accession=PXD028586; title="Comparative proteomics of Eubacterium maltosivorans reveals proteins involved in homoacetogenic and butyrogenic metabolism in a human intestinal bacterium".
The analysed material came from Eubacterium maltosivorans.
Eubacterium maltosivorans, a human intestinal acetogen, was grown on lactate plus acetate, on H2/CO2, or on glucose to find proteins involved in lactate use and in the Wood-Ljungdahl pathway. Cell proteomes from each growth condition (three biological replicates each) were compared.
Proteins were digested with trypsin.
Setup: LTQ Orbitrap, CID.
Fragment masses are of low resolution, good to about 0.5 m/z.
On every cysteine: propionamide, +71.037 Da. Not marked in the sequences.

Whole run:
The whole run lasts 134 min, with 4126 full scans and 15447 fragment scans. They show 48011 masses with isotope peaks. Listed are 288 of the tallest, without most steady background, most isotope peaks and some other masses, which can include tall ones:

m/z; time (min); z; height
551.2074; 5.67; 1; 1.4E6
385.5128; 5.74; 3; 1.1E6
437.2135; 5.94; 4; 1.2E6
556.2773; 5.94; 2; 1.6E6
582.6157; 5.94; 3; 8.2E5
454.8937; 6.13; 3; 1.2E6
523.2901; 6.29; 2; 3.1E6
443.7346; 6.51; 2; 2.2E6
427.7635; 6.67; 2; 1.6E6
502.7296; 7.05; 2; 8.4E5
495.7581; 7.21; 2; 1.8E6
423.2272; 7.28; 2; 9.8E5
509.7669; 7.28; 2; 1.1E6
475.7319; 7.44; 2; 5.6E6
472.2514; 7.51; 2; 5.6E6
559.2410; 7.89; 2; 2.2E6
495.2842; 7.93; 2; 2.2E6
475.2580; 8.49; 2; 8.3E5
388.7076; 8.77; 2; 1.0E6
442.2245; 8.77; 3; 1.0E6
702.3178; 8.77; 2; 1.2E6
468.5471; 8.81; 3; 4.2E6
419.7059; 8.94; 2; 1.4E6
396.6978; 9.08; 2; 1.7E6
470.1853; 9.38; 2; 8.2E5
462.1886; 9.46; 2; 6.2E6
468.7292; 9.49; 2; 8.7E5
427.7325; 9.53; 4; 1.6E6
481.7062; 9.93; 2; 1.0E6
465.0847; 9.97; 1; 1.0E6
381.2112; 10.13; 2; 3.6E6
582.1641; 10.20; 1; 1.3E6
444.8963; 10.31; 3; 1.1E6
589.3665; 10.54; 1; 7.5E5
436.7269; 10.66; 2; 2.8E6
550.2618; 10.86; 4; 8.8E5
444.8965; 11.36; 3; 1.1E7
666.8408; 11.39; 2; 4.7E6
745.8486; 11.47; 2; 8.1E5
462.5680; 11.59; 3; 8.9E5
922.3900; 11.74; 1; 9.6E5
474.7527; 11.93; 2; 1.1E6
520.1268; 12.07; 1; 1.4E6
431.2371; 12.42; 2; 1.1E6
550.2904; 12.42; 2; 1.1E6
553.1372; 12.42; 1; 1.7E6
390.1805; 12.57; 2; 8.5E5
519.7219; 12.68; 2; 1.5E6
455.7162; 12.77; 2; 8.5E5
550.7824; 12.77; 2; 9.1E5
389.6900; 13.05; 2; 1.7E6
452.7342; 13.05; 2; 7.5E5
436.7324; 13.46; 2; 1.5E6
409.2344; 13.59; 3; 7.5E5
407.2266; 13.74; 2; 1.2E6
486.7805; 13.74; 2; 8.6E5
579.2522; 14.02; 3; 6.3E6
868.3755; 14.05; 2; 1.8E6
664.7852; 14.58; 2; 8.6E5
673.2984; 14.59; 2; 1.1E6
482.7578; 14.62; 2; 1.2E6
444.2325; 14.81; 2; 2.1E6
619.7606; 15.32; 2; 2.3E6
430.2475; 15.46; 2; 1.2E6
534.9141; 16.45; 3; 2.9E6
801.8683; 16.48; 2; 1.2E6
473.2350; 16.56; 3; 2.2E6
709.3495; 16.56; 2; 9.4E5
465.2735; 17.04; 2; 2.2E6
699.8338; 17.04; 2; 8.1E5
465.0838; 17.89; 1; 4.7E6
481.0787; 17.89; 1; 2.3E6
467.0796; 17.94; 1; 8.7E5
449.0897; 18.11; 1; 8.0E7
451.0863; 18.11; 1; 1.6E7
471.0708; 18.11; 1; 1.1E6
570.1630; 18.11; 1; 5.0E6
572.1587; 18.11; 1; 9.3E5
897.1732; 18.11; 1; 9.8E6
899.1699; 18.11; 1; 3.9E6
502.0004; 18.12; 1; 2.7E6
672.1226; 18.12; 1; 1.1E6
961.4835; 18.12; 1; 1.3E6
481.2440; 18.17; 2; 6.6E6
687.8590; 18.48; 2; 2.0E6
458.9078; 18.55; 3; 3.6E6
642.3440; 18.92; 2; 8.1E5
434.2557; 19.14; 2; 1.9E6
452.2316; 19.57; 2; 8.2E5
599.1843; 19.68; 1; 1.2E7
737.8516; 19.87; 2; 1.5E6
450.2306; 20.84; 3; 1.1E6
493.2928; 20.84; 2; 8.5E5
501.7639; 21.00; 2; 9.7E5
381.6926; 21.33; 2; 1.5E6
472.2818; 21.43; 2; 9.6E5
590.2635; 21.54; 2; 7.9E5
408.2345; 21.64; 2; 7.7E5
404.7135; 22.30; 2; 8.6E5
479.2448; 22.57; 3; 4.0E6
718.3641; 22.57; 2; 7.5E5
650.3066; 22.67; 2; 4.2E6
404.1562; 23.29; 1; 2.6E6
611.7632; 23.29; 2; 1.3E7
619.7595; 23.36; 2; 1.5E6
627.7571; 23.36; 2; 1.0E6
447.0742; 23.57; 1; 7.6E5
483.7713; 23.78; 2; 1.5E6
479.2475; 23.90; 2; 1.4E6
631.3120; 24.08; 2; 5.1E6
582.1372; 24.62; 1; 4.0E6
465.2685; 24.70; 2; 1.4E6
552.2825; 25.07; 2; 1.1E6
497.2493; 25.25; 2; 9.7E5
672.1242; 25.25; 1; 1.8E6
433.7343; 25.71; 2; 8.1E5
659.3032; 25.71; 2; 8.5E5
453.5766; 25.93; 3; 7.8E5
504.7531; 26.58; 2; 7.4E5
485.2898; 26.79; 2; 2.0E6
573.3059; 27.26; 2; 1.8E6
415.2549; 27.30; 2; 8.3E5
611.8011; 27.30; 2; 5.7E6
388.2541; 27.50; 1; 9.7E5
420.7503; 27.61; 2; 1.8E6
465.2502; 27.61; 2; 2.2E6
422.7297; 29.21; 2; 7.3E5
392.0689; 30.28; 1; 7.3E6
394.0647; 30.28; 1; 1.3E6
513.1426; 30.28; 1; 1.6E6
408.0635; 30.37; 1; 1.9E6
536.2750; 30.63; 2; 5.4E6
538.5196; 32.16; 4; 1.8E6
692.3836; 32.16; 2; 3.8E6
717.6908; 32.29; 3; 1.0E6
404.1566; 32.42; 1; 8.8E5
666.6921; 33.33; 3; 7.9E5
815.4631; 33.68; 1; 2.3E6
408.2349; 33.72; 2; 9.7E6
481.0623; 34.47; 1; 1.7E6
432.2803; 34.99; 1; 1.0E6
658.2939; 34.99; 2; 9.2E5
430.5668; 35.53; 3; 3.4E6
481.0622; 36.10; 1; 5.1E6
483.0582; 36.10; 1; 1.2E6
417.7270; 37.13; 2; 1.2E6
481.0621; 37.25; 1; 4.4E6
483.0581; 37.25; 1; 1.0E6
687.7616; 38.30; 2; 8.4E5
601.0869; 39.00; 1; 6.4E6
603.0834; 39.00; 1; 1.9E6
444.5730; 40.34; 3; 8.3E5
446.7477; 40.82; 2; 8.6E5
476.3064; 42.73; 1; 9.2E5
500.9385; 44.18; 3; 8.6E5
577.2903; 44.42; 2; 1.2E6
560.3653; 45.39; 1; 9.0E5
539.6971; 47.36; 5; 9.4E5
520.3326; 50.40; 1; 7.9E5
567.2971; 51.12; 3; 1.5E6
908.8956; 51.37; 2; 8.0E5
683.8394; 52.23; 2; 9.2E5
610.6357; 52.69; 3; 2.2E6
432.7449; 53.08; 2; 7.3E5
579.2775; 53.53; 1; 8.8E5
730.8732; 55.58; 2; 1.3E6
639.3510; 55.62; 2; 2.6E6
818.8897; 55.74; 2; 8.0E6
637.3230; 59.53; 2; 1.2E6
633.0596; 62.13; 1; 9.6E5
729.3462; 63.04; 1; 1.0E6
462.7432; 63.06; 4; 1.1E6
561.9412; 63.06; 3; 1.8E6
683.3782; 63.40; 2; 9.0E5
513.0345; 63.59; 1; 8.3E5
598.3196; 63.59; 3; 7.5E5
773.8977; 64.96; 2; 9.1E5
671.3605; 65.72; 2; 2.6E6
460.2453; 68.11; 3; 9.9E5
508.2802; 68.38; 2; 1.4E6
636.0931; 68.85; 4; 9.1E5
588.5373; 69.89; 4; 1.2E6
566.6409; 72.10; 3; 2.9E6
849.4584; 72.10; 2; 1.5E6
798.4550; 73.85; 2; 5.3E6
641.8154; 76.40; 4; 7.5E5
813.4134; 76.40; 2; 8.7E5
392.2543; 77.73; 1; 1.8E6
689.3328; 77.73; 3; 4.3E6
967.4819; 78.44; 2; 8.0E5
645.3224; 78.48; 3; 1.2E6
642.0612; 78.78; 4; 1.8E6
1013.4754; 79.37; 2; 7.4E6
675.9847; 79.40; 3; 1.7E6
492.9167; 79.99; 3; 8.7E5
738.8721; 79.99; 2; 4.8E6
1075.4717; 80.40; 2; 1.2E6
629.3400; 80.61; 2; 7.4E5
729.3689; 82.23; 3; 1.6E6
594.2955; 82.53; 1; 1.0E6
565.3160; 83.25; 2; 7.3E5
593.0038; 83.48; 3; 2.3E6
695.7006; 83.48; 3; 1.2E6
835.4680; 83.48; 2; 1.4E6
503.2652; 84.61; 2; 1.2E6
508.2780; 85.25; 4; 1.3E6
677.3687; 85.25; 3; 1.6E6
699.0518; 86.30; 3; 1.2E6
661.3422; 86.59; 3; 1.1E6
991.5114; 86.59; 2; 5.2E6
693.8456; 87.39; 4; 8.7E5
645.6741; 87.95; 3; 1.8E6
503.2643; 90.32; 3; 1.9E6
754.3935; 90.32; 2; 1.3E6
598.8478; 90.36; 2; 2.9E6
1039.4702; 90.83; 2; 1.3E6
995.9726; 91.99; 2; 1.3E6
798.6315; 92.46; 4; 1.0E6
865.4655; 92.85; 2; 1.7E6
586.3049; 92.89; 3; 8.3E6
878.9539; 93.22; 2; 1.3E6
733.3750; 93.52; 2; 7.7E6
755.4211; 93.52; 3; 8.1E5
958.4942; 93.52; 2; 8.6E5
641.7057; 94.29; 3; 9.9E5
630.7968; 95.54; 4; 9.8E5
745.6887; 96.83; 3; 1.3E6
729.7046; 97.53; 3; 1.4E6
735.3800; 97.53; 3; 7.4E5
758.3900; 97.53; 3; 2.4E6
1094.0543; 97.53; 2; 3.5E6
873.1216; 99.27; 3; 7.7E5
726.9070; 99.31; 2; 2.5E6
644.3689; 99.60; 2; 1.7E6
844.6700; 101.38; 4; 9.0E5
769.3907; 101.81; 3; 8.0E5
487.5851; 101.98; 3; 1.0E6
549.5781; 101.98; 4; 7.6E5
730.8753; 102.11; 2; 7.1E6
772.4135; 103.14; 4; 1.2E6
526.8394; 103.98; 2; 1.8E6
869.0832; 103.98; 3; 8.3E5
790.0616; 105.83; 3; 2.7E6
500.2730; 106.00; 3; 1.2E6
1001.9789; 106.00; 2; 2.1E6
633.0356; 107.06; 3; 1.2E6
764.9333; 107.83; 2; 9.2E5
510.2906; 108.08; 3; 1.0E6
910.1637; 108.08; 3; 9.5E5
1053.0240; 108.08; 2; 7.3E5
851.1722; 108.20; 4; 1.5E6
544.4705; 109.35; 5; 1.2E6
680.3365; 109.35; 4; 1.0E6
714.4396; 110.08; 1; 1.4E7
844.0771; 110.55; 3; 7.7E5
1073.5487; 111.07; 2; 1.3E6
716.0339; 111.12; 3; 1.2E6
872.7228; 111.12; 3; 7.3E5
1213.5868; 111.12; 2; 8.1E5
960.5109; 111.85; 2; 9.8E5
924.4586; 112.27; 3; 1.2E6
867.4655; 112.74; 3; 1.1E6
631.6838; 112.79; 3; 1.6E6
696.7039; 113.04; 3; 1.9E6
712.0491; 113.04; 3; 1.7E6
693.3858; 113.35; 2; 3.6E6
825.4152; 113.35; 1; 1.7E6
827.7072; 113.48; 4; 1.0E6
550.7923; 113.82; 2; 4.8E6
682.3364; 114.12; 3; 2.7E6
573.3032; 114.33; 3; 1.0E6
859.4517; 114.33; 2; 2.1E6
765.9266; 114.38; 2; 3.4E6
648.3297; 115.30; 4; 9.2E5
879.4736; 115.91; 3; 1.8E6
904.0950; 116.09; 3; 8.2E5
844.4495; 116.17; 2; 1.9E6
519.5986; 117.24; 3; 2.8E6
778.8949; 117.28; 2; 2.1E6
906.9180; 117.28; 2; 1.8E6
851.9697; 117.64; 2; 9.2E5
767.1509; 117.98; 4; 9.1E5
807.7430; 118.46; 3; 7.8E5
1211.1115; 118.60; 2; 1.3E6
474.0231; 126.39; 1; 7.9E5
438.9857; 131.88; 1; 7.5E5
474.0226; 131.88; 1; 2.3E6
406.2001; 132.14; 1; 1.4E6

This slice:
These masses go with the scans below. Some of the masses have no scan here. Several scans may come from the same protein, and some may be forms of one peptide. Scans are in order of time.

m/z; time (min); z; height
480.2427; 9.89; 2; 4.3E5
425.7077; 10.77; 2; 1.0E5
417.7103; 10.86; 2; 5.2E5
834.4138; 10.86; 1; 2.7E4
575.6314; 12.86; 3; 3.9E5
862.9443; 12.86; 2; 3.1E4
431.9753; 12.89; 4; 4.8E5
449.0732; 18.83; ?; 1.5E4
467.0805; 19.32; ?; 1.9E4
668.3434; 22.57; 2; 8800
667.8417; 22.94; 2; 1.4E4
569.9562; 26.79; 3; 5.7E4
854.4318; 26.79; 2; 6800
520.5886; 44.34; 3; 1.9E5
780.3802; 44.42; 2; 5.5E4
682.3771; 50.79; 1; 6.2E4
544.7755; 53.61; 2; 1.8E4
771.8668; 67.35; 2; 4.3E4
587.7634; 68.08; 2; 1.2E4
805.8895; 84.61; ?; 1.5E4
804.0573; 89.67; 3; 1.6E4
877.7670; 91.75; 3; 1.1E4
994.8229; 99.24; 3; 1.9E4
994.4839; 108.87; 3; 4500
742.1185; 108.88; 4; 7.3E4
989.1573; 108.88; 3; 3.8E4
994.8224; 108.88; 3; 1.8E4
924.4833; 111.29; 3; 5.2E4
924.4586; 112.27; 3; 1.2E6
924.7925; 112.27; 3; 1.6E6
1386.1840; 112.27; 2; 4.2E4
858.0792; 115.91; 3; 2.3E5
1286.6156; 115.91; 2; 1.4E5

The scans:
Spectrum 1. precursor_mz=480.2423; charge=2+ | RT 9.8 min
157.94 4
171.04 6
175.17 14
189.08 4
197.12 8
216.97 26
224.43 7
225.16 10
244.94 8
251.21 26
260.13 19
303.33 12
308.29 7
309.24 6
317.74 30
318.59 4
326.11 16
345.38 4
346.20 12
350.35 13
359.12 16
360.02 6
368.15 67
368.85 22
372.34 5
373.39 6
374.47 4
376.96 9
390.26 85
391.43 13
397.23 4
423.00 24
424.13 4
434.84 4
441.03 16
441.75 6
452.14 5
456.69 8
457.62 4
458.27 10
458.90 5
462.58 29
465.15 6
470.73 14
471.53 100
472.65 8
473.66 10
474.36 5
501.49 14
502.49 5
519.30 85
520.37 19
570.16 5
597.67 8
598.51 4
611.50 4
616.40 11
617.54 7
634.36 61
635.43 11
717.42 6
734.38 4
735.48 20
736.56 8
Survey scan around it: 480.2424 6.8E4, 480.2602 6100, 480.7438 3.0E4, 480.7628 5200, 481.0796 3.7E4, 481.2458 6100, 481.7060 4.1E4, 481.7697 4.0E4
Annotation: y(1) +R 175.17, y(2) +K 303.33, y(3) +S 390.26, y(4) +E 519.30, y(4)^2+ 260.13, y(5) +D 634.36, y(5)^2+ 317.74, y(6) +T 735.48, y(6)^2+ 368.15, b(2) +[-17.0265]-QI 225.16, b(3) +T 326.11, b(4) +D 441.03, b(5) +E 570.16, y(3)-H2O 372.34, y(5)-H2O 616.40, y(6)-H2O 717.42, b(3)-H2O 308.29, a(2) 197.12, parent-H2O^2+ 471.53, y(3) iso1 391.43, y(4) iso1 520.37, y(5) iso1 635.43, y(6) iso1 736.56
Candidate peptides: {"[-17.0265]-QITDESKR": "99%"}
From: ABC transporter substrate-binding protein (CPZ25_008150, A0A4P9C9G0)

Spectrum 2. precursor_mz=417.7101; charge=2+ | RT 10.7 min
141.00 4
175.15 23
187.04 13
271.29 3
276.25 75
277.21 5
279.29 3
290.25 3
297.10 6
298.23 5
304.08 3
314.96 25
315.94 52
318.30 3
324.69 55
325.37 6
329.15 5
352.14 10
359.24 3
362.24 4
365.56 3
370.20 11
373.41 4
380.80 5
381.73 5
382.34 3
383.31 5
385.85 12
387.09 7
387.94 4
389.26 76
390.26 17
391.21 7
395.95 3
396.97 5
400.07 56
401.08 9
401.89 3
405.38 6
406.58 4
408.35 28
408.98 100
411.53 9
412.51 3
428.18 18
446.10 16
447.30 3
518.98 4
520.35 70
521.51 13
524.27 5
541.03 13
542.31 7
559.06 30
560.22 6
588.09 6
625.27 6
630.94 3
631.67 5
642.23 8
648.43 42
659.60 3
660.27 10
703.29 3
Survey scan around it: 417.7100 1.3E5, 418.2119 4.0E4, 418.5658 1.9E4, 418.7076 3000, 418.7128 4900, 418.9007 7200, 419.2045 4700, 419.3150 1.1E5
Annotation: y(1) +R 175.15, y(2) +T 276.25, y(3) +I 389.26, y(4) +M 520.35, y(5) +Q 648.43, y(5)^2+ 324.69, b(2) +AD 187.04, b(3) +Q 314.96, b(4) +M 446.10, b(5) +I 559.06, b(6) +T 660.27, b(3)-H2O 297.10, b(4)-H2O 428.18, b(5)-NH3 542.31, b(6)-H2O 642.23, parent-H2O^2+ 408.98, y(3) iso1 390.26, y(4) iso1 521.51, b(5) iso1 560.22
Candidate peptides: {"ADQMITR": "99%"}
From: ABC transporter substrate-binding protein (CPZ25_008150, A0A4P9C9G0)

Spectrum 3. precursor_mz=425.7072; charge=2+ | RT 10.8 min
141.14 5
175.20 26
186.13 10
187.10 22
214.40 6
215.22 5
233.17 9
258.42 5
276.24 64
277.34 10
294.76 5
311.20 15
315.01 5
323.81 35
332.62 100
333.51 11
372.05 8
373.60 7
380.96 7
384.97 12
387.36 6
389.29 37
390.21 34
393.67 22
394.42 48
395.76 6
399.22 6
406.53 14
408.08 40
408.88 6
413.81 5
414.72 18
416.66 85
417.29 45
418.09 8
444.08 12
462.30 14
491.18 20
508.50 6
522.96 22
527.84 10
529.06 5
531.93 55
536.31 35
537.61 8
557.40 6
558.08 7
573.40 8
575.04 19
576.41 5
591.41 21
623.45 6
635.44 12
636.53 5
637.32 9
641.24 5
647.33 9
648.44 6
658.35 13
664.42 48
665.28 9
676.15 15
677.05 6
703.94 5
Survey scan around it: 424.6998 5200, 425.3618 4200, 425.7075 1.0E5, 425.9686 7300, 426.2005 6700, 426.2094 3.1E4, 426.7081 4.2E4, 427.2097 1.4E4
Compared with scan 2, the neutral mass is about 15.99 Da heavier. Shared peaks include that scan's b(2), y(1), y(2) and y(3). Shifted by that mass, divided by the ion's charge: scan 2's b(4) to 462.30, y(4) to 536.31, y(5) to 664.42, y(5)^2+ to 332.62.
Annotation: y(1) +R 175.20, y(2) +T 276.24, y(3) +I 389.29, y(4) +M[+15.9949] 536.31, y(5) +Q 664.42, y(5)^2+ 332.62, b(2) +AD 187.10, b(4) +QM[+15.9949] 462.30, y(5)-NH3 647.33, b(5)-H2O 557.40, b(6)-H2O 658.35, parent-H2O^2+ 416.66, y(5) iso1 665.28
Candidate peptides: {"ADQM[+15.9949]ITR": "99%"}
From: ABC transporter substrate-binding protein (CPZ25_008150, A0A4P9C9G0)

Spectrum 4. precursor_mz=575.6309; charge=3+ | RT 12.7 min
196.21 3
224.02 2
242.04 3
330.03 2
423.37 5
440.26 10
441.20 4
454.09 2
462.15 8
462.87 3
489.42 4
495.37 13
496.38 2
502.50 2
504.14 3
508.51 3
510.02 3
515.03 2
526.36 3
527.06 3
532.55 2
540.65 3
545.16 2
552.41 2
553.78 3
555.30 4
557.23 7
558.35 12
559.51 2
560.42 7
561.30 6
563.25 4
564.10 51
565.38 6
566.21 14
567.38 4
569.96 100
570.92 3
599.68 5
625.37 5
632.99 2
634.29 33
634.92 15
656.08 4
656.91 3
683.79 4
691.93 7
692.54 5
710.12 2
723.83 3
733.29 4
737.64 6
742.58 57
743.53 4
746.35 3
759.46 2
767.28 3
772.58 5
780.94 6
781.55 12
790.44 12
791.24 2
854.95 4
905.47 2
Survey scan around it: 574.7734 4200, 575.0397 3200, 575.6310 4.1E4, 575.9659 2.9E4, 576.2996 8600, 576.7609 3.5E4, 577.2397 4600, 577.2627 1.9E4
Annotation: y(6) 767.28, y(7)^2+ +R 462.15, y(8)^2+ +K 526.36, y(10)^2+ +ES 634.29, y(11)^2+ +D 691.93, y(12)^2+ +T 742.58, y(12)^3+ 495.37, b(2) +QI 242.04, b(4)-H2O 440.26
Candidate peptides: {"QITDESKRQEIYSK": "99%"}
From: ABC transporter substrate-binding protein (CPZ25_008150, A0A4P9C9G0)

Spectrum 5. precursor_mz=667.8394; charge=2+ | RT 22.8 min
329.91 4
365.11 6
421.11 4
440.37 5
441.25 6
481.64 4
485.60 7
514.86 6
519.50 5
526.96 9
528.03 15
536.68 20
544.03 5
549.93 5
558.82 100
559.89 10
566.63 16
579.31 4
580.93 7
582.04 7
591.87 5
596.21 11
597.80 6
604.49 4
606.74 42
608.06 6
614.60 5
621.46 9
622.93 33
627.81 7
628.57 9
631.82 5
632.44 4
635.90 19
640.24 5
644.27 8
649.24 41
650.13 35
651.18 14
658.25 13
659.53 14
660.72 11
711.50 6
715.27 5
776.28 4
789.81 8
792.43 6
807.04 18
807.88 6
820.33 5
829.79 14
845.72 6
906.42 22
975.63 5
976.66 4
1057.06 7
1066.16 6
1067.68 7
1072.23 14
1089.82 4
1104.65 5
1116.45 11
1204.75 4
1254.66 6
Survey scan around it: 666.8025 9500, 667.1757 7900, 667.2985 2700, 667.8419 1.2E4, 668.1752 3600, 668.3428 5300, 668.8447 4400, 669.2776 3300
Annotation: y(7) 807.04, y(8) +V 906.42, y(10) +PI 1116.45, b(5) 528.03, b(7) +TM[+15.9949] 776.28, y(10)^2+ or y(5) 558.82, parent-NH3^2+ 659.53, y(7) iso1 807.88
Candidate peptides: {"FAPIVTM[+15.9949]THSSK": "80%"}
From: ABC transporter substrate-binding protein (CPZ25_008150, A0A4P9C9G0), if the peptide is right

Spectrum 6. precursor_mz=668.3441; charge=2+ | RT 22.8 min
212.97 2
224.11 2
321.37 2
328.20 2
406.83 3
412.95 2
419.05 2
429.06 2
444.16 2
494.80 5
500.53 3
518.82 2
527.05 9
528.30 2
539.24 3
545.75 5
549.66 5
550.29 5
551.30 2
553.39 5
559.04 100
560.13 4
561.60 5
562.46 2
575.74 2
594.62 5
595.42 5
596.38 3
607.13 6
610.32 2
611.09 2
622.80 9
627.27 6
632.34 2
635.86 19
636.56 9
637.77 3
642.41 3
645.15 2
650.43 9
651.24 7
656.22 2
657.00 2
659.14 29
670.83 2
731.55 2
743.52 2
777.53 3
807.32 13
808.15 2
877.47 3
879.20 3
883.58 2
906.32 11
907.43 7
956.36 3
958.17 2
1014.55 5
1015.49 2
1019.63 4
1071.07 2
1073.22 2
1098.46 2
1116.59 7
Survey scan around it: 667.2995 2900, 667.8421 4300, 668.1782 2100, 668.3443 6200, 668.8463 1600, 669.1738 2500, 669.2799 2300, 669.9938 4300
Annotation: y(7) 807.32, y(8) +V 906.32, y(9) +I 1019.63, y(10) +P 1116.59, b(8) 877.47, b(9) +H 1014.55, y(10)^2+ or y(5) 559.04, parent-H2O^2+ 659.14, y(7) iso1 808.15, y(8) iso1 907.43, b(9) iso1 1015.49
Candidate peptides: {"FAPIVTM[+15.9949]THSSK as its M+1 isotope": "90%", "FAPIVTMTH[+15.9949]SSK as its M+1 isotope": "10%"}
From: ABC transporter substrate-binding protein (CPZ25_008150, A0A4P9C9G0)

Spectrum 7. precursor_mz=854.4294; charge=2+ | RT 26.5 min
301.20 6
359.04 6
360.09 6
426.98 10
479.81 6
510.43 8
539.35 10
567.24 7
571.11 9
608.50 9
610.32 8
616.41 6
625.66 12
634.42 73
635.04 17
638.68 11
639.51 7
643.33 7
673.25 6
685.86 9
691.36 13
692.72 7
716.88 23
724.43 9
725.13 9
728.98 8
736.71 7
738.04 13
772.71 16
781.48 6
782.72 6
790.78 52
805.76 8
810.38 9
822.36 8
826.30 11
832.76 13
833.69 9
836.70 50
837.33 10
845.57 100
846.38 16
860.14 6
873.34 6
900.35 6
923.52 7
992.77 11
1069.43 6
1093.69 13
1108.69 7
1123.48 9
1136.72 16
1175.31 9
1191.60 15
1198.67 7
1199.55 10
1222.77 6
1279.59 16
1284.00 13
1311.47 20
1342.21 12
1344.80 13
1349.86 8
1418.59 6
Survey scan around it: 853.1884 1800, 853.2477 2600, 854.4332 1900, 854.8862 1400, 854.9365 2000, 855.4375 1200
Annotation: y(4) 510.43, y(10)^2+ 634.42, b(9) 1069.43, b(10) +E 1198.67, b(11) +I 1311.47, b(12)^2+ +Y 738.04, b(13)^2+ +S 781.48, parent-H2O^2+ 845.57
Candidate peptides: {"[-17.0265]-QITDESKRQEIYSK": "98%"}
From: ABC transporter substrate-binding protein (CPZ25_008150, A0A4P9C9G0)

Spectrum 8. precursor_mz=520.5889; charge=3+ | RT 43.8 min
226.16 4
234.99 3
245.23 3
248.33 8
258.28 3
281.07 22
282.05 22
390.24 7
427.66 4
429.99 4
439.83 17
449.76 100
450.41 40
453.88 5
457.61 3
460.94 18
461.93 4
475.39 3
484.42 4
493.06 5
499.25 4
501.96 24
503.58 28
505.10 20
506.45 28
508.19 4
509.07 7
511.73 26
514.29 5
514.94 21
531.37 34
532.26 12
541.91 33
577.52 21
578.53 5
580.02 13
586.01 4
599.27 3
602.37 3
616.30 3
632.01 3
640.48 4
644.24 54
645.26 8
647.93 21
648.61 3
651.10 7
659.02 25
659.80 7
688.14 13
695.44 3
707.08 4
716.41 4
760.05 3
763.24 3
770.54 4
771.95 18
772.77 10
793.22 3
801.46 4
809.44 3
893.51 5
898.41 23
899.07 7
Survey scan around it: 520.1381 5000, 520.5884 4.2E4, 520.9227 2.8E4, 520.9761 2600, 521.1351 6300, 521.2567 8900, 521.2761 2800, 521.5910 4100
Annotation: y(4) 514.29, y(5) +C 688.14, y(6) +I 801.46, y(7) +P 898.41, y(7)^2+ 449.76, y(8)^2+ +I 506.45, y(9)^2+ +A 541.91, y(10)^2+ +A 577.52, y(11)^2+ +Y 659.02, y(11)^3+ 439.83, y(12)^2+ +D 716.41, b(2)-H2O 226.16, b(5)-H2O 531.37, b(6)-H2O 644.24, b(11)-H2O^2+ 647.93, b(5)-H2O iso1 532.26, b(6)-H2O iso1 645.26
Candidate peptides: {"QDYAAIPICHETK": "99%"}
From: ABC transporter substrate-binding protein (CPZ25_008150, A0A4P9C9G0)

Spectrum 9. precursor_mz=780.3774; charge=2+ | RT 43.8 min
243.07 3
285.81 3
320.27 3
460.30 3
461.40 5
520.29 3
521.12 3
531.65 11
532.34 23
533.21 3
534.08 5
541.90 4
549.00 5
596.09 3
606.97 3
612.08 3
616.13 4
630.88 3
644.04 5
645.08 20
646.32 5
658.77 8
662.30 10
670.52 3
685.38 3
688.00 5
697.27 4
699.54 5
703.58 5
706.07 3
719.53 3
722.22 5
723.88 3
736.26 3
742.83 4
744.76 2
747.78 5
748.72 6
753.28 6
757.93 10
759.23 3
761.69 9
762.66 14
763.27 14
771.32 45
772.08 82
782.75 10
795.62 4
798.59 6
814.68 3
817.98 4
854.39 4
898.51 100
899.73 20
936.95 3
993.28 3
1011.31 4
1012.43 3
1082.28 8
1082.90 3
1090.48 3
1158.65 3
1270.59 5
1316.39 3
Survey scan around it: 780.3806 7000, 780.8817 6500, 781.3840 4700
The same neutral mass as scan 8, at another charge and at about the same time. Recurring here: scan 8's y(5), y(7) and y(11)^2+.
Annotation: y(5) 688.00, y(7) +PI 898.51, y(8) +I 1011.31, y(9) +A 1082.28, y(11) +YA 1316.39, y(11)^2+ 658.77, b(5) 549.00, b(6) +I 662.30, b(7) +P 759.23, y(8)-H2O 993.28, b(6)-H2O 644.04, b(6)-NH3 645.08, b(8)-H2O 854.39, a(5) 521.12, parent-H2O^2+ 771.32, parent-NH3^2+ 772.08, y(8) iso1 1012.43
Candidate peptides: {"QDYAAIPICHETK": "99%"}
From: ABC transporter substrate-binding protein (CPZ25_008150, A0A4P9C9G0)

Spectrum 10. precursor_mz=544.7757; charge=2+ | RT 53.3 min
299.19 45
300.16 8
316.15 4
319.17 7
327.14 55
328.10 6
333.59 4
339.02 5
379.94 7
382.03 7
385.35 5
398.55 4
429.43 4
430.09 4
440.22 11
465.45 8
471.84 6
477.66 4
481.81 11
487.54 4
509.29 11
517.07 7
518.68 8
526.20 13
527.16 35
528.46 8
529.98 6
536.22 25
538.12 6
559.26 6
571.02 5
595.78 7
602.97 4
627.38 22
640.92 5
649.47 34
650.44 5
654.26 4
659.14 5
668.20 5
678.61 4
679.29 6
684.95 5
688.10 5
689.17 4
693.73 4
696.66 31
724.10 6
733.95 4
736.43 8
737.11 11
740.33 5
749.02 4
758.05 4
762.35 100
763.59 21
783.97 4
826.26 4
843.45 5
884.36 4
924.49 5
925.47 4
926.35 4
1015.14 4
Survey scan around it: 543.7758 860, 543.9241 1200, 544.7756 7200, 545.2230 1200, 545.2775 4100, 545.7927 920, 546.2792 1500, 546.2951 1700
Annotation: y(6) 649.47, y(7) +L 762.35, b(2) +YY 327.14, b(3) +L 440.22, b(7) 843.45, b(5)-NH3 668.20, b(7)-NH3 826.26, b(8)-H2O 924.49, a(2) 299.19, y(6) iso1 650.44
Candidate peptides: {"YYLMNSAVK": "99%"}
From: ABC transporter substrate-binding protein (CPZ25_008150, A0A4P9C9G0)

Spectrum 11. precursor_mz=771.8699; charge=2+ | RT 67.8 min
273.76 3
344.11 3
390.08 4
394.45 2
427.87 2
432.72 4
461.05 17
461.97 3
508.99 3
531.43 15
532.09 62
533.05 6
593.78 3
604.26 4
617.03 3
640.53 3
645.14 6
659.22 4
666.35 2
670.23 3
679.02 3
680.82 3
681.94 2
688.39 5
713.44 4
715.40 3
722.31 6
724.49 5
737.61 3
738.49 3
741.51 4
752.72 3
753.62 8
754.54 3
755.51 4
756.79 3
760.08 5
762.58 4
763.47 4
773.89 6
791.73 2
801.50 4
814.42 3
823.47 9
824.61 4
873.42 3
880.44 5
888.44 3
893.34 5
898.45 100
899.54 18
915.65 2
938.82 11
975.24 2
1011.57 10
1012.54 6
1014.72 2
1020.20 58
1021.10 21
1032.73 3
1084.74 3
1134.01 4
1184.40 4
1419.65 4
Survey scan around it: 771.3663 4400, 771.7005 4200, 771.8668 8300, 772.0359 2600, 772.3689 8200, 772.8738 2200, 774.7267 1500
Compared with scan 9, the neutral mass is about 17.01 Da lighter. The peaks in common include that scan's y(5), y(7) and y(8). Shifted by that mass: scan 9's b(5) to 532.09, b(6) to 645.14.
Annotation: y(5) 688.39, y(7) +PI 898.45, y(8) +I 1011.57, b(3) +[-17.0265]-QDY 390.08, b(4) +A 461.05, b(5) +A 532.09, b(6) +I 645.14, y(5)-H2O 670.23, y(7)-H2O 880.44, b(4) iso1 461.97, b(5) iso1 533.05, y(7) iso1 899.54
Candidate peptides: {"[-17.0265]-QDYAAIPICHETK": "99%"}
From: ABC transporter substrate-binding protein (CPZ25_008150, A0A4P9C9G0)

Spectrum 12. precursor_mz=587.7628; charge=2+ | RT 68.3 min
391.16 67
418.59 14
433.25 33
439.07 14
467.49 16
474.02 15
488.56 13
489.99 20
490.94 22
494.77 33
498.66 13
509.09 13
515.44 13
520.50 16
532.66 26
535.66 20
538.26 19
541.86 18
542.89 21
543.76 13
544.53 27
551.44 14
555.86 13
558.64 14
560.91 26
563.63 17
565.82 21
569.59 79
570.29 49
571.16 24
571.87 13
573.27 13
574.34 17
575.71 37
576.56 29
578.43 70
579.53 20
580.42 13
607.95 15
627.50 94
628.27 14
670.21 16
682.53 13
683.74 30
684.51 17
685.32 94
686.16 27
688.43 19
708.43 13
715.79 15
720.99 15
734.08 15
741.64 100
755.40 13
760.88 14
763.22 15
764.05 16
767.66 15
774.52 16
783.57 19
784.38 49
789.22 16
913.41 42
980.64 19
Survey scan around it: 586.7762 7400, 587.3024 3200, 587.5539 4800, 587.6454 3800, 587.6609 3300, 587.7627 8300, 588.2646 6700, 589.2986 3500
Annotation: y(5) 685.32, y(6) +V 784.38, y(7) +E 913.41, b(3) +NFE 391.16, b(5)-H2O 573.27, parent-H2O^2+ 578.43, y(5) iso1 686.16
Candidate peptides: {"NFEVTDM[+15.9949]FR": "90%"}
From: ABC transporter substrate-binding protein (CPZ25_008150, A0A4P9C9G0)

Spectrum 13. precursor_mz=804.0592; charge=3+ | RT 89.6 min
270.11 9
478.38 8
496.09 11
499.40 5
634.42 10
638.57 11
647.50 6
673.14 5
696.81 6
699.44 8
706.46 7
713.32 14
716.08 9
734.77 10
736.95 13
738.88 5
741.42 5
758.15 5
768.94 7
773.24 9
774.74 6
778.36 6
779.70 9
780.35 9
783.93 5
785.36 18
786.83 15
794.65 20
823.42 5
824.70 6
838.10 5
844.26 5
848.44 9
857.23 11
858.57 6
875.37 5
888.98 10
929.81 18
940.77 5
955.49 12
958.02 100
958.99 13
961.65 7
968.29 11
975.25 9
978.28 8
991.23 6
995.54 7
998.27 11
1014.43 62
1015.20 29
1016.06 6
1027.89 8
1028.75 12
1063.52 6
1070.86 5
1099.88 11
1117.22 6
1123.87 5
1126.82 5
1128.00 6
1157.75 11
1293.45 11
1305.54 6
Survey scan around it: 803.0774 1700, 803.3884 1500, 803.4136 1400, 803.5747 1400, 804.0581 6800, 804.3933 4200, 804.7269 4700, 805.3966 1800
Annotation: y(8) 978.28, y(11) +PAF 1293.45, y(11)^2+ 647.50, y(16)^2+ 929.81, y(17)^2+ +G 958.02, y(18)^2+ +I 1014.43, y(19)^2+ +L 1070.86, y(20)^2+ +G 1099.88, b(3) +PDG 270.11, b(5) +LI 496.09, b(7) +GY 716.08, b(11) 1117.22, b(18)^2+ 968.29, b(13)-H2O^2+ 634.42
Candidate peptides: {"PDGLIGYNESAPAFEYNPEKAK": "90%"}
From: ABC transporter substrate-binding protein (CPZ25_008150, A0A4P9C9G0)

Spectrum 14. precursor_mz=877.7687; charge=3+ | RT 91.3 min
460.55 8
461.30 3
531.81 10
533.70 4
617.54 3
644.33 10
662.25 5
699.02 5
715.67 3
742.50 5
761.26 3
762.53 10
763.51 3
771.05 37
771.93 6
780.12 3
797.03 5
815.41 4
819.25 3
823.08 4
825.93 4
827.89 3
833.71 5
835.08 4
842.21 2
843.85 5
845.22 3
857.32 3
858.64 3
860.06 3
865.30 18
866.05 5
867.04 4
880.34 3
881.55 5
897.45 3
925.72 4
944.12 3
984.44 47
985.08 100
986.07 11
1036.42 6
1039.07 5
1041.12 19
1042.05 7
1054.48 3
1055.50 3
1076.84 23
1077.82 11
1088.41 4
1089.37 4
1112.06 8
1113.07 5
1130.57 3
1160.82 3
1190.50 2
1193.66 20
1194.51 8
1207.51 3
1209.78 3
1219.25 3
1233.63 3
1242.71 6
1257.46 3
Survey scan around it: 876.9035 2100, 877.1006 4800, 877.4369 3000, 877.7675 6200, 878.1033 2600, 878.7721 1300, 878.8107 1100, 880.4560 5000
Annotation: y(9) 1088.41, y(16)^2+ 984.44, y(17)^2+ +I 1041.12, y(18)^2+ +A 1076.84, y(19)^2+ +A 1112.06, y(20)^2+ +Y 1193.66, b(6) 662.25, b(13)^2+ 771.05, b(6)-H2O 644.33, y(7) or b(13)-H2O^2+ 762.53
Candidate peptides: {"QDYAAIPICHETKYYLMNSAVK as its M+2 isotope": "90%"}
From: ABC transporter substrate-binding protein (CPZ25_008150, A0A4P9C9G0)

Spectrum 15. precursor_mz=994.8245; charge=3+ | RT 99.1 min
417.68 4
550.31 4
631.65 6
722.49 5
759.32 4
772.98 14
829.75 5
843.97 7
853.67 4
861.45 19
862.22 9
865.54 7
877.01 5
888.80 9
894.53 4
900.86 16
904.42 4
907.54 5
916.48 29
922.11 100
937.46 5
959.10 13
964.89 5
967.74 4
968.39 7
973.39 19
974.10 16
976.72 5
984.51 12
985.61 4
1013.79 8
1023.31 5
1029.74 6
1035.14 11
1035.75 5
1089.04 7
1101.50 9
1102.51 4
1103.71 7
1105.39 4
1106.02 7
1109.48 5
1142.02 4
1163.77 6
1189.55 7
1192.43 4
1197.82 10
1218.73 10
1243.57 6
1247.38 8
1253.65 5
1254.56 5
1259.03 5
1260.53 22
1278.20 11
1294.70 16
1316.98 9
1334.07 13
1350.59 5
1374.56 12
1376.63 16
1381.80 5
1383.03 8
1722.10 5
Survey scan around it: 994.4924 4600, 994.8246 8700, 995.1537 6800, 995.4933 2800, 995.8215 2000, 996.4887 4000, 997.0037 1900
Annotation: y(11) 1260.53, y(12) +N 1374.56, y(17)^2+ 984.51, y(19)^2+ +TH 1103.71, y(23)^2+ 1334.07, y(24)^3+ +P 922.11, b(10) 1101.50, b(15)^2+ 861.45, b(19)^2+ 1105.39, b(21)^2+ +AL 1197.82, y(11)-NH3 1243.57, y(21)-H2O^2+ 1218.73, b(16)-H2O^2+ 900.86, y(15)-H2O^2+ or y(15)-NH3^2+ 888.80, b(10) iso1 1102.51
Candidate peptides: {"FAPIVTM[+15.9949]THSSKYQNPEFDALLNEGR as its M+1 isotope": "80%"}
From: ABC transporter substrate-binding protein (CPZ25_008150, A0A4P9C9G0), if the peptide is right

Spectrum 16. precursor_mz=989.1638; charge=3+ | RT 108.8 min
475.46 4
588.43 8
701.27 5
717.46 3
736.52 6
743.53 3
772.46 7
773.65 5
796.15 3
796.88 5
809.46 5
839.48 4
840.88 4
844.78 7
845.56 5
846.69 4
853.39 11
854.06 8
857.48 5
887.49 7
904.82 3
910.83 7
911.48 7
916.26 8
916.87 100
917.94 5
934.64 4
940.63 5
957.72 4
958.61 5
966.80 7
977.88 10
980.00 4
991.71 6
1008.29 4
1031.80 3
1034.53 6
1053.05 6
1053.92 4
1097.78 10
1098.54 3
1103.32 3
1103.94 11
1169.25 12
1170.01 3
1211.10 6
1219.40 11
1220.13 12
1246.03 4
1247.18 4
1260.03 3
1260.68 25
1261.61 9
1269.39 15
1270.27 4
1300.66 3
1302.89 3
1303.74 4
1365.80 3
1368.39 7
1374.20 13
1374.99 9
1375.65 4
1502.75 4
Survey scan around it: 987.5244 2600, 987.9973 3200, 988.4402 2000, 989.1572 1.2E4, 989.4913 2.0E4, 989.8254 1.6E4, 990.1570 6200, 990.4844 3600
Annotation: y(5) 588.43, y(7) +AL 772.46, y(8) +D 887.49, y(9) +F 1034.53, y(11) +PE 1260.68, y(13) +QN 1502.75, y(18)^2+ 1053.05, y(19)^2+ +T 1103.94, y(20)^2+ +M 1169.25, y(21)^2+ +T 1219.40, y(22)^2+ +V 1269.39, y(24)^2+ +PI 1374.20, y(24)^3+ 916.87, b(12) 1300.66, b(15)^2+ +YQN 853.39, b(19)^2+ 1097.78, y(11) iso1 1261.61
Candidate peptides: {"FAPIVTMTHSSKYQNPEFDALLNEGR": "99%"}
From: ABC transporter substrate-binding protein (CPZ25_008150, A0A4P9C9G0)

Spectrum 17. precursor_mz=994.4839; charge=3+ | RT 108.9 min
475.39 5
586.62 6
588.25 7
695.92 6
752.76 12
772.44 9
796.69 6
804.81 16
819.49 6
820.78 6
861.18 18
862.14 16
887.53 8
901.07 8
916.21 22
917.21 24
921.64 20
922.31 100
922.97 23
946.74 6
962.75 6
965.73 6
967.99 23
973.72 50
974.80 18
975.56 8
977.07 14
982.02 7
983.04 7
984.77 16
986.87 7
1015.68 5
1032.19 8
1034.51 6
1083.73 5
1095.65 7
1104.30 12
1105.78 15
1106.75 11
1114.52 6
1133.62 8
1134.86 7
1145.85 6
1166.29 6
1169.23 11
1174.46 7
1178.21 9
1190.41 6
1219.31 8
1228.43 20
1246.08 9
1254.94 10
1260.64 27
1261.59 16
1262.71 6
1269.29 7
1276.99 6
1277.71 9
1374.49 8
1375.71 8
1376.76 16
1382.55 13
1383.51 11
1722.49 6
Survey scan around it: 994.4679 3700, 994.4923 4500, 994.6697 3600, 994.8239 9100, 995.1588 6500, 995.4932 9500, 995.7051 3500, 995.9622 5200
Relative to scan 16, the neutral mass is about 15.96 Da heavier. Recurring here: that scan's y(5), y(7), y(8), y(9) and y(11). Moved by the same mass, divided by the ion's charge: scan 16's b(15)^2+ to 861.18, b(19)^2+ to 1105.78, y(22)^2+ to 1276.99, y(24)^2+ to 1382.55.
Annotation: y(4) 475.39, y(5) +L 588.25, y(7) +AL 772.44, y(8) +D 887.53, y(9) +F 1034.51, y(11) +PE 1260.64, y(12) +N 1374.49, y(17)^2+ 984.77, y(22)^2+ 1276.99, y(24)^2+ +PI 1382.55, b(14)^2+ 804.81, b(15)^2+ +N 861.18, b(19)^2+ 1105.78, b(24)^2+ 1375.71, b(16)-H2O^2+ 901.07, y(11) iso1 1261.59
Candidate peptides: {"FAPIVTM[+15.9949]THSSKYQNPEFDALLNEGR": "90%"}
From: ABC transporter substrate-binding protein (CPZ25_008150, A0A4P9C9G0)

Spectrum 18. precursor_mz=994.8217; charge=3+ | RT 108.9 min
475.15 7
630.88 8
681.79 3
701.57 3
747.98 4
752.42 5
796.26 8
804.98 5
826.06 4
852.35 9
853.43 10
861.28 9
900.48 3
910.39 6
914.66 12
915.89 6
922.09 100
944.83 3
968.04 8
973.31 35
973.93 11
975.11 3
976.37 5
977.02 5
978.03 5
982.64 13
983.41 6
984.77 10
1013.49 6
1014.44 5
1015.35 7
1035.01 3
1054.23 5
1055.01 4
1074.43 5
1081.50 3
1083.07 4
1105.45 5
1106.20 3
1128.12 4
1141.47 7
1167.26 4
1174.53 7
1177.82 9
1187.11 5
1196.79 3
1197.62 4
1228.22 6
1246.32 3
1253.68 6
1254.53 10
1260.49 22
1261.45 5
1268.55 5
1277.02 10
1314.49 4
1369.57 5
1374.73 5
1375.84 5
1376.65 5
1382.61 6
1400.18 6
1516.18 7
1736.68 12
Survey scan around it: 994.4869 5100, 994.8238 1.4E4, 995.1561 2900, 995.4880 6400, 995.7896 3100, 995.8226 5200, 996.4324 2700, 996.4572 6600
Against scan 17, this peptide measures about 1.01 Da heavier. Shared peaks include that scan's b(14)^2+, b(19)^2+, y(4), y(11), y(12), y(17)^2+ and y(24)^2+.
Annotation: y(4) 475.15, y(6) +LL 701.57, y(11) 1260.49, y(11)^2+ 630.88, y(12) +N 1374.73, y(13)^2+ +Q[+0.9840] 752.42, y(17)^2+ 984.77, y(20)^2+ +M[+15.9949]TH 1177.82, y(21)^2+ +T 1228.22, y(22)^3+ +V 852.35, y(24)^2+ +PI 1382.61, y(24)^3+ 922.09, b(14)^2+ 804.98, b(16)^2+ +NP 910.39, b(19)^2+ +EFD 1106.20, b(20)^2+ +A 1141.47, b(22)^2+ +LL 1254.53, b(14)-H2O^2+ or b(14)-NH3^2+ 796.26, y(11) iso1 1261.45, y(12) iso1 1375.84
Candidate peptides: {"FAPIVTM[+15.9949]THSSKYQ[+0.9840]NPEFDALLNEGR": "60%", "FAPIVTM[+15.9949]THSSKYQNPEFDALLNEGR as its M+1 isotope": "20%", "FAPIVTM[+15.9949]THSSKYQN[+0.9840]PEFDALLNEGR": "15%"}
From: ABC transporter substrate-binding protein (CPZ25_008150, A0A4P9C9G0)

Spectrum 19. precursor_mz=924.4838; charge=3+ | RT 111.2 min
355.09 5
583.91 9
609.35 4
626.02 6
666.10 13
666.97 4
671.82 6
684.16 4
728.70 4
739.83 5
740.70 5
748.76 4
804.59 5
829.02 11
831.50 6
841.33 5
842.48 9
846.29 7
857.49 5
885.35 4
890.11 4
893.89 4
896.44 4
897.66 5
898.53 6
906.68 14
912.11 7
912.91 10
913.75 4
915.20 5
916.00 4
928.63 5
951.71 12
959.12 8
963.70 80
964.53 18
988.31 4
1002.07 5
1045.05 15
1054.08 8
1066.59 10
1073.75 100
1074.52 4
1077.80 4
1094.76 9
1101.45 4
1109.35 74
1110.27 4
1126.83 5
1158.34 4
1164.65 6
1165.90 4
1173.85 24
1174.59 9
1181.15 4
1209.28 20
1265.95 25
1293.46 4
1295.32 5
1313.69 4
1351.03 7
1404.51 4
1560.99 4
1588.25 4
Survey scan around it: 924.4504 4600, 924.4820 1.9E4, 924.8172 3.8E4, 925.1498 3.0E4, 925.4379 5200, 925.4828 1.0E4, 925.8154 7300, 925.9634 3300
Annotation: y(9) 1066.59, y(16)^2+ 915.20, y(17)^2+ +P 963.70, y(18)^2+ +Y 1045.05, y(19)^2+ +G 1073.75, y(20)^2+ +A 1109.35, y(21)^2+ +E 1173.85, y(22)^2+ +A 1209.28, y(23)^2+ +L 1265.95, b(3) +QLL 355.09, b(8) 846.29, b(19)^2+ 1002.07, y(8)-H2O 951.71, b(6)-NH3 609.35
Candidate peptides: {"QLLAEAGYPNGYTIDVPLSSKYPFK": "99%"}
From: ABC transporter substrate-binding protein (CPZ25_008150, A0A4P9C9G0)

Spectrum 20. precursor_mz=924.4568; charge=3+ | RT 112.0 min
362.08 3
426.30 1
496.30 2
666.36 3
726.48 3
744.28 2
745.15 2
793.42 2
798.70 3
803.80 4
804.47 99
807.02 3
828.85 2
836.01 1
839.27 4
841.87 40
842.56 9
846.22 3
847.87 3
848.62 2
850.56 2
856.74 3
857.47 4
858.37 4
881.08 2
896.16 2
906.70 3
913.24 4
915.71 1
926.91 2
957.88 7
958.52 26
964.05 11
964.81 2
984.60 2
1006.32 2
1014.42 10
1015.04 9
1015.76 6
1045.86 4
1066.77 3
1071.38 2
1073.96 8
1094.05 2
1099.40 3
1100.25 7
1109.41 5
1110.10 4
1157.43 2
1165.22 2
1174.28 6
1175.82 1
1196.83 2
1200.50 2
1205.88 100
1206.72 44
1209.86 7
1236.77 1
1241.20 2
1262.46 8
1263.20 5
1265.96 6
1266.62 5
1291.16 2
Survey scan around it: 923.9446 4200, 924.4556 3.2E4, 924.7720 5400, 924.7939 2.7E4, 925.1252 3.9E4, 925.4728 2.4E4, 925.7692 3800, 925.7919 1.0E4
Against scan 13, this peptide measures about 361.19 Da heavier. Shared peaks include that scan's y(17)^2+ and y(18)^2+. Moved by the same mass: that scan's b(5) to 857.47 (b(8) here).
Annotation: y(15)^2+ 847.87, y(17)^2+ +GY 957.88, y(18)^2+ +I 1014.42, y(22)^2+ 1205.88, y(22)^3+ 804.47, y(23)^2+ +L 1262.46, y(23)^3+ 841.87, b(3) +TFL 362.08, b(7) 744.28, b(8) +I 857.47
Candidate peptides: {"TFLPDGLIGYNESAPAFEYNPEKAK": "90%"}
From: ABC transporter substrate-binding protein (CPZ25_008150, A0A4P9C9G0)

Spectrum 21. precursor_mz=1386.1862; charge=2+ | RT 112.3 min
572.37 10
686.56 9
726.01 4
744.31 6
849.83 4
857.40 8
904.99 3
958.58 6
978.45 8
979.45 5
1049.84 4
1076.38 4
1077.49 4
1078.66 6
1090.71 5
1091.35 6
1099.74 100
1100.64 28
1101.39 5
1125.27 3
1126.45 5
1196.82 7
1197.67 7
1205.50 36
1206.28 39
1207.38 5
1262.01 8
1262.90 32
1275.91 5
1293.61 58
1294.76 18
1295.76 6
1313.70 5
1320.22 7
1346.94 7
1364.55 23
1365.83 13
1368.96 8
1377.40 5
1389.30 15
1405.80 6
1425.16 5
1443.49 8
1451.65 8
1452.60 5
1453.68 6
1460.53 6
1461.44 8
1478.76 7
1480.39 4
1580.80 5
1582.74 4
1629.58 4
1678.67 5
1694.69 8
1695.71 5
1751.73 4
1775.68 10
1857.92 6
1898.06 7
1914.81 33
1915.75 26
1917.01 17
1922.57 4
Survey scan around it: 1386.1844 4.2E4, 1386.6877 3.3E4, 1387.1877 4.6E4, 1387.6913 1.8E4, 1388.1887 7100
Same neutral mass as scan 20, in a different charge state and at about the same time. Recurring here: scan 20's b(7), b(8), y(22)^2+ and y(23)^2+.
Annotation: y(5) 572.37, y(8) +EYN 978.45, y(11) +PAF 1293.61, y(12) +A 1364.55, y(13) +S 1451.65, y(14) +E 1580.80, y(15) +N 1694.69, y(16) +Y 1857.92, y(17) +G 1914.81, y(20)^2+ +GLI 1099.74, y(22)^2+ +PD 1205.50, y(23)^2+ +L 1262.01, b(7) 744.31, b(8) +I 857.40, b(10) +GY 1077.49, b(14) 1478.76, b(17)-H2O 1775.68, y(8) iso1 979.45, y(11) iso1 1294.76, y(13) iso1 1452.60, y(15) iso1 1695.71, y(17) iso1 1915.75
Candidate peptides: {"TFLPDGLIGYNESAPAFEYNPEKAK": "99%"}
From: ABC transporter substrate-binding protein (CPZ25_008150, A0A4P9C9G0)

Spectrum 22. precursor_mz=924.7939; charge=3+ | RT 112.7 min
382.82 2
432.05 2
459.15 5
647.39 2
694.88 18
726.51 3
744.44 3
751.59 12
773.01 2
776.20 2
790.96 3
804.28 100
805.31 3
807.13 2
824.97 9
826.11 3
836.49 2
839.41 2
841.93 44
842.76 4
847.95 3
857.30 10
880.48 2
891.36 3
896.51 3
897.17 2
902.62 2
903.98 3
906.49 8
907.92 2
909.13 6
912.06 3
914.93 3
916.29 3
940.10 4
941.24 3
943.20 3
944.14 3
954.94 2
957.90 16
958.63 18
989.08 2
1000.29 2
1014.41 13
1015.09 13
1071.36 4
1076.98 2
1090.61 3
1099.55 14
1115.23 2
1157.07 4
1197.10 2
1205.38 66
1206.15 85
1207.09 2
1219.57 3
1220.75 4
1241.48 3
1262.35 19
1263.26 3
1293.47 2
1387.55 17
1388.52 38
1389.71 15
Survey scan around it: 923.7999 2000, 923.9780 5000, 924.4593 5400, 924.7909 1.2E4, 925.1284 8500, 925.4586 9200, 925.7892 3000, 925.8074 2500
Annotation: y(14)^2+ 790.96, y(15)^2+ +N 847.95, y(17)^2+ +GY 957.90, y(18)^2+ +I 1014.41, y(20)^2+ +GL 1099.55, y(21)^2+ +D 1157.07, y(22)^2+ +P 1205.38, y(22)^3+ 804.28, y(23)^2+ +L 1262.35, y(23)^3+ 841.93, b(4) 459.15, b(7) +DGL 744.44, b(8) +I 857.30, b(9)-H2O 896.51
Candidate peptides: {"TFLPDGLIGYNESAPAFEYNPEKAK as its M+1 isotope": "99%"}
From: ABC transporter substrate-binding protein (CPZ25_008150, A0A4P9C9G0)

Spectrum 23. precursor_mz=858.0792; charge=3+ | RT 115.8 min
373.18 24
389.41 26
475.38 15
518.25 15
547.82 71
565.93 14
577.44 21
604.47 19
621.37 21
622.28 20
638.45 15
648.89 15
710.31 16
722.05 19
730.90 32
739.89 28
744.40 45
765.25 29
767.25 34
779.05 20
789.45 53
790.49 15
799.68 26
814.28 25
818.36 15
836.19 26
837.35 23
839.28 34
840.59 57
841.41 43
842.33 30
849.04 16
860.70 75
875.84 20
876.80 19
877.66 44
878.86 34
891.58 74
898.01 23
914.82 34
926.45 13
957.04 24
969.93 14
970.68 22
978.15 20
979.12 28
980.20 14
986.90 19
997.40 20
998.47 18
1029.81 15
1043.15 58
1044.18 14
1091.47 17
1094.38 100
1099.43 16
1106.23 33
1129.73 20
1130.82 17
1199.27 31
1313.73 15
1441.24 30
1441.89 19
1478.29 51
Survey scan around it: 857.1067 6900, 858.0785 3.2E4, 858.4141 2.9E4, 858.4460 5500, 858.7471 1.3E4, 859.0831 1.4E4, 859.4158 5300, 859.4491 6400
Against scan 20, the neutral mass is about 199.13 Da lighter. Recurring here: scan 20's b(7). Shifted by that mass, divided by the ion's charge: that scan's y(18)^2+ to 914.82 (y(16)^2+ here), y(22)^2+ to 1106.23 (y(20)^2+ here).
Annotation: y(3) +PEK 373.18, y(7) 926.45, y(8) +A 997.40, y(9) +P 1094.38, y(9)^2+ 547.82, y(16)^2+ 914.82, y(20)^2+ 1106.23, b(7) 744.40, b(19)^2+ 1043.15, b(14)-H2O^2+ 730.90, b(20)-H2O^2+ 1091.47
Candidate peptides: {"TFLPDGLIGYNESAPAFEYNPEK": "90%"}
From: ABC transporter substrate-binding protein (CPZ25_008150, A0A4P9C9G0)

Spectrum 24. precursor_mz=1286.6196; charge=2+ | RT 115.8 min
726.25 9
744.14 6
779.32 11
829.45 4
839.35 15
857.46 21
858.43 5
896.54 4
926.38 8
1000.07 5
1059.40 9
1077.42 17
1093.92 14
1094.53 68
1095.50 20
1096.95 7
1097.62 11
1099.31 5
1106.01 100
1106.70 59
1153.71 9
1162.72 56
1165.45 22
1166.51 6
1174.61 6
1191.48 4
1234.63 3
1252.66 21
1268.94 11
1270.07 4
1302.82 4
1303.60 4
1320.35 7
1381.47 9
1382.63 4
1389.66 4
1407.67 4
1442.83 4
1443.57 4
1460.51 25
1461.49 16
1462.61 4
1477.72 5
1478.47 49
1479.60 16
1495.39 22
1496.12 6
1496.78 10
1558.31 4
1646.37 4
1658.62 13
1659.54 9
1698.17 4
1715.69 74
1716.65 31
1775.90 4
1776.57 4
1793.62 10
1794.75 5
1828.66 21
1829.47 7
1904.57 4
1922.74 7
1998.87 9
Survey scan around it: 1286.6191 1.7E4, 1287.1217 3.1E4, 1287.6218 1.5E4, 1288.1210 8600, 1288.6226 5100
Same neutral mass as scan 23, in a different charge state and at about the same time. The peaks in common include scan 23's b(7), y(7), y(9) and y(20)^2+.
Annotation: y(6) 779.32, y(7) +F 926.38, y(9) +PA 1094.53, y(10) +A 1165.45, y(11) +S 1252.66, y(12) +E 1381.47, y(13) +N 1495.39, y(14) +Y 1658.62, y(15) +G 1715.69, y(16) +I 1828.66, y(18) +GL 1998.87, y(18)^2+ 1000.07, y(20)^2+ +PD 1106.01, y(21)^2+ +L 1162.72, b(7) 744.14, b(8) +I 857.46, b(10) +GY 1077.42, b(11) +N 1191.48, b(12) +E 1320.35, b(13) +S 1407.67, b(14) +A 1478.47, b(17) +PAF 1793.62, b(18) +E 1922.74, y(11)-H2O 1234.63, y(13)-H2O 1477.72, y(20)-H2O^2+ 1096.95, y(21)-H2O^2+ 1153.71, b(7)-H2O 726.25, b(8)-H2O 839.35, b(9)-H2O 896.54, b(10)-H2O 1059.40, b(11)-NH3 1174.61, b(12)-NH3 1303.60, b(13)-H2O 1389.66, b(14)-H2O 1460.51, b(17)-H2O 1775.90, a(8) 829.45, y(9) iso1 1095.50, y(10) iso1 1166.51, y(12) iso1 1382.63, b(14)-H2O iso1 1461.49, b(14) iso1 1479.60, y(14) iso1 1659.54, y(15) iso1 1716.65, b(17) iso1 1794.75, y(16) iso1 1829.47
Candidate peptides: {"TFLPDGLIGYNESAPAFEYNPEK": "99%"}
From: ABC transporter substrate-binding protein (CPZ25_008150, A0A4P9C9G0)

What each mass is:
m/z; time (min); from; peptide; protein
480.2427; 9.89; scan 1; [-17.0265]-QITDESKR; ABC transporter substrate-binding protein (A0A4P9C9G0)
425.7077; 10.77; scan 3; ADQM[+15.9949]ITR; ABC transporter substrate-binding protein (A0A4P9C9G0)
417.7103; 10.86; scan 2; ADQMITR; ABC transporter substrate-binding protein (A0A4P9C9G0)
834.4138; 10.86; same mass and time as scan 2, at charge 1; ADQMITR; ABC transporter substrate-binding protein (A0A4P9C9G0)
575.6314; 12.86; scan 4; QITDESKRQEIYSK; ABC transporter substrate-binding protein (A0A4P9C9G0)
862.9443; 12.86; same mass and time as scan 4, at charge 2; QITDESKRQEIYSK; ABC transporter substrate-binding protein (A0A4P9C9G0)
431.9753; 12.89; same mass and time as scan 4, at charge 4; QITDESKRQEIYSK; ABC transporter substrate-binding protein (A0A4P9C9G0)
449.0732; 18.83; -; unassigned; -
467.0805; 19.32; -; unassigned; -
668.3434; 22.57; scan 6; FAPIVTM[+15.9949]THSSK as its M+1 isotope (site uncertain); ABC transporter substrate-binding protein (A0A4P9C9G0)
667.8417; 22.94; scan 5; FAPIVTM[+15.9949]THSSK (uncertain); ABC transporter substrate-binding protein (A0A4P9C9G0), if the peptide is right
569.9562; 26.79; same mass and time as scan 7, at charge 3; [-17.0265]-QITDESKRQEIYSK; ABC transporter substrate-binding protein (A0A4P9C9G0)
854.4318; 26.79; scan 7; [-17.0265]-QITDESKRQEIYSK; ABC transporter substrate-binding protein (A0A4P9C9G0)
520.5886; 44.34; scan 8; QDYAAIPICHETK; ABC transporter substrate-binding protein (A0A4P9C9G0)
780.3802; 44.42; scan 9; QDYAAIPICHETK; ABC transporter substrate-binding protein (A0A4P9C9G0)
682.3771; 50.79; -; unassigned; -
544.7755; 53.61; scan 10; YYLMNSAVK; ABC transporter substrate-binding protein (A0A4P9C9G0)
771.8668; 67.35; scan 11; [-17.0265]-QDYAAIPICHETK; ABC transporter substrate-binding protein (A0A4P9C9G0)
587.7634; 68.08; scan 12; NFEVTDM[+15.9949]FR; ABC transporter substrate-binding protein (A0A4P9C9G0)
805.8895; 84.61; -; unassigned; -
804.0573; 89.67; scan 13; PDGLIGYNESAPAFEYNPEKAK; ABC transporter substrate-binding protein (A0A4P9C9G0)
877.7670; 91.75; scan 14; QDYAAIPICHETKYYLMNSAVK as its M+2 isotope; ABC transporter substrate-binding protein (A0A4P9C9G0)
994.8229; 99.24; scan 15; FAPIVTM[+15.9949]THSSKYQNPEFDALLNEGR as its M+1 isotope (uncertain); ABC transporter substrate-binding protein (A0A4P9C9G0), if the peptide is right
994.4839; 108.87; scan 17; FAPIVTM[+15.9949]THSSKYQNPEFDALLNEGR; ABC transporter substrate-binding protein (A0A4P9C9G0)
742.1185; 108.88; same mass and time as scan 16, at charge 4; FAPIVTMTHSSKYQNPEFDALLNEGR; ABC transporter substrate-binding protein (A0A4P9C9G0)
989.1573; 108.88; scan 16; FAPIVTMTHSSKYQNPEFDALLNEGR; ABC transporter substrate-binding protein (A0A4P9C9G0)
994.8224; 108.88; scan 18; FAPIVTM[+15.9949]THSSKYQ[+0.9840]NPEFDALLNEGR (modification uncertain); ABC transporter substrate-binding protein (A0A4P9C9G0)
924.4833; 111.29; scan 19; QLLAEAGYPNGYTIDVPLSSKYPFK; ABC transporter substrate-binding protein (A0A4P9C9G0)
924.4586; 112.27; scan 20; TFLPDGLIGYNESAPAFEYNPEKAK; ABC transporter substrate-binding protein (A0A4P9C9G0)
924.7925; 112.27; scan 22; TFLPDGLIGYNESAPAFEYNPEKAK as its M+1 isotope; ABC transporter substrate-binding protein (A0A4P9C9G0)
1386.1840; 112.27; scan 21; TFLPDGLIGYNESAPAFEYNPEKAK; ABC transporter substrate-binding protein (A0A4P9C9G0)
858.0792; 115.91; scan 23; TFLPDGLIGYNESAPAFEYNPEK; ABC transporter substrate-binding protein (A0A4P9C9G0)
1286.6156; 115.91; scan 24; TFLPDGLIGYNESAPAFEYNPEK; ABC transporter substrate-binding protein (A0A4P9C9G0)

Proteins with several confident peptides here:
- Scans 1, 2, 3, 4, 6, 7, 8, 9, 10, 11, 12, 13, 14, 16, 17, 18, 19, 20, 21, 22, 23 and 24: 13 peptides of ABC transporter substrate-binding protein (CPZ25_008150, A0A4P9C9G0). These scans cover residues 332-381 and 440-517 of its 526 residues. Scans 5 and 15 may belong here too.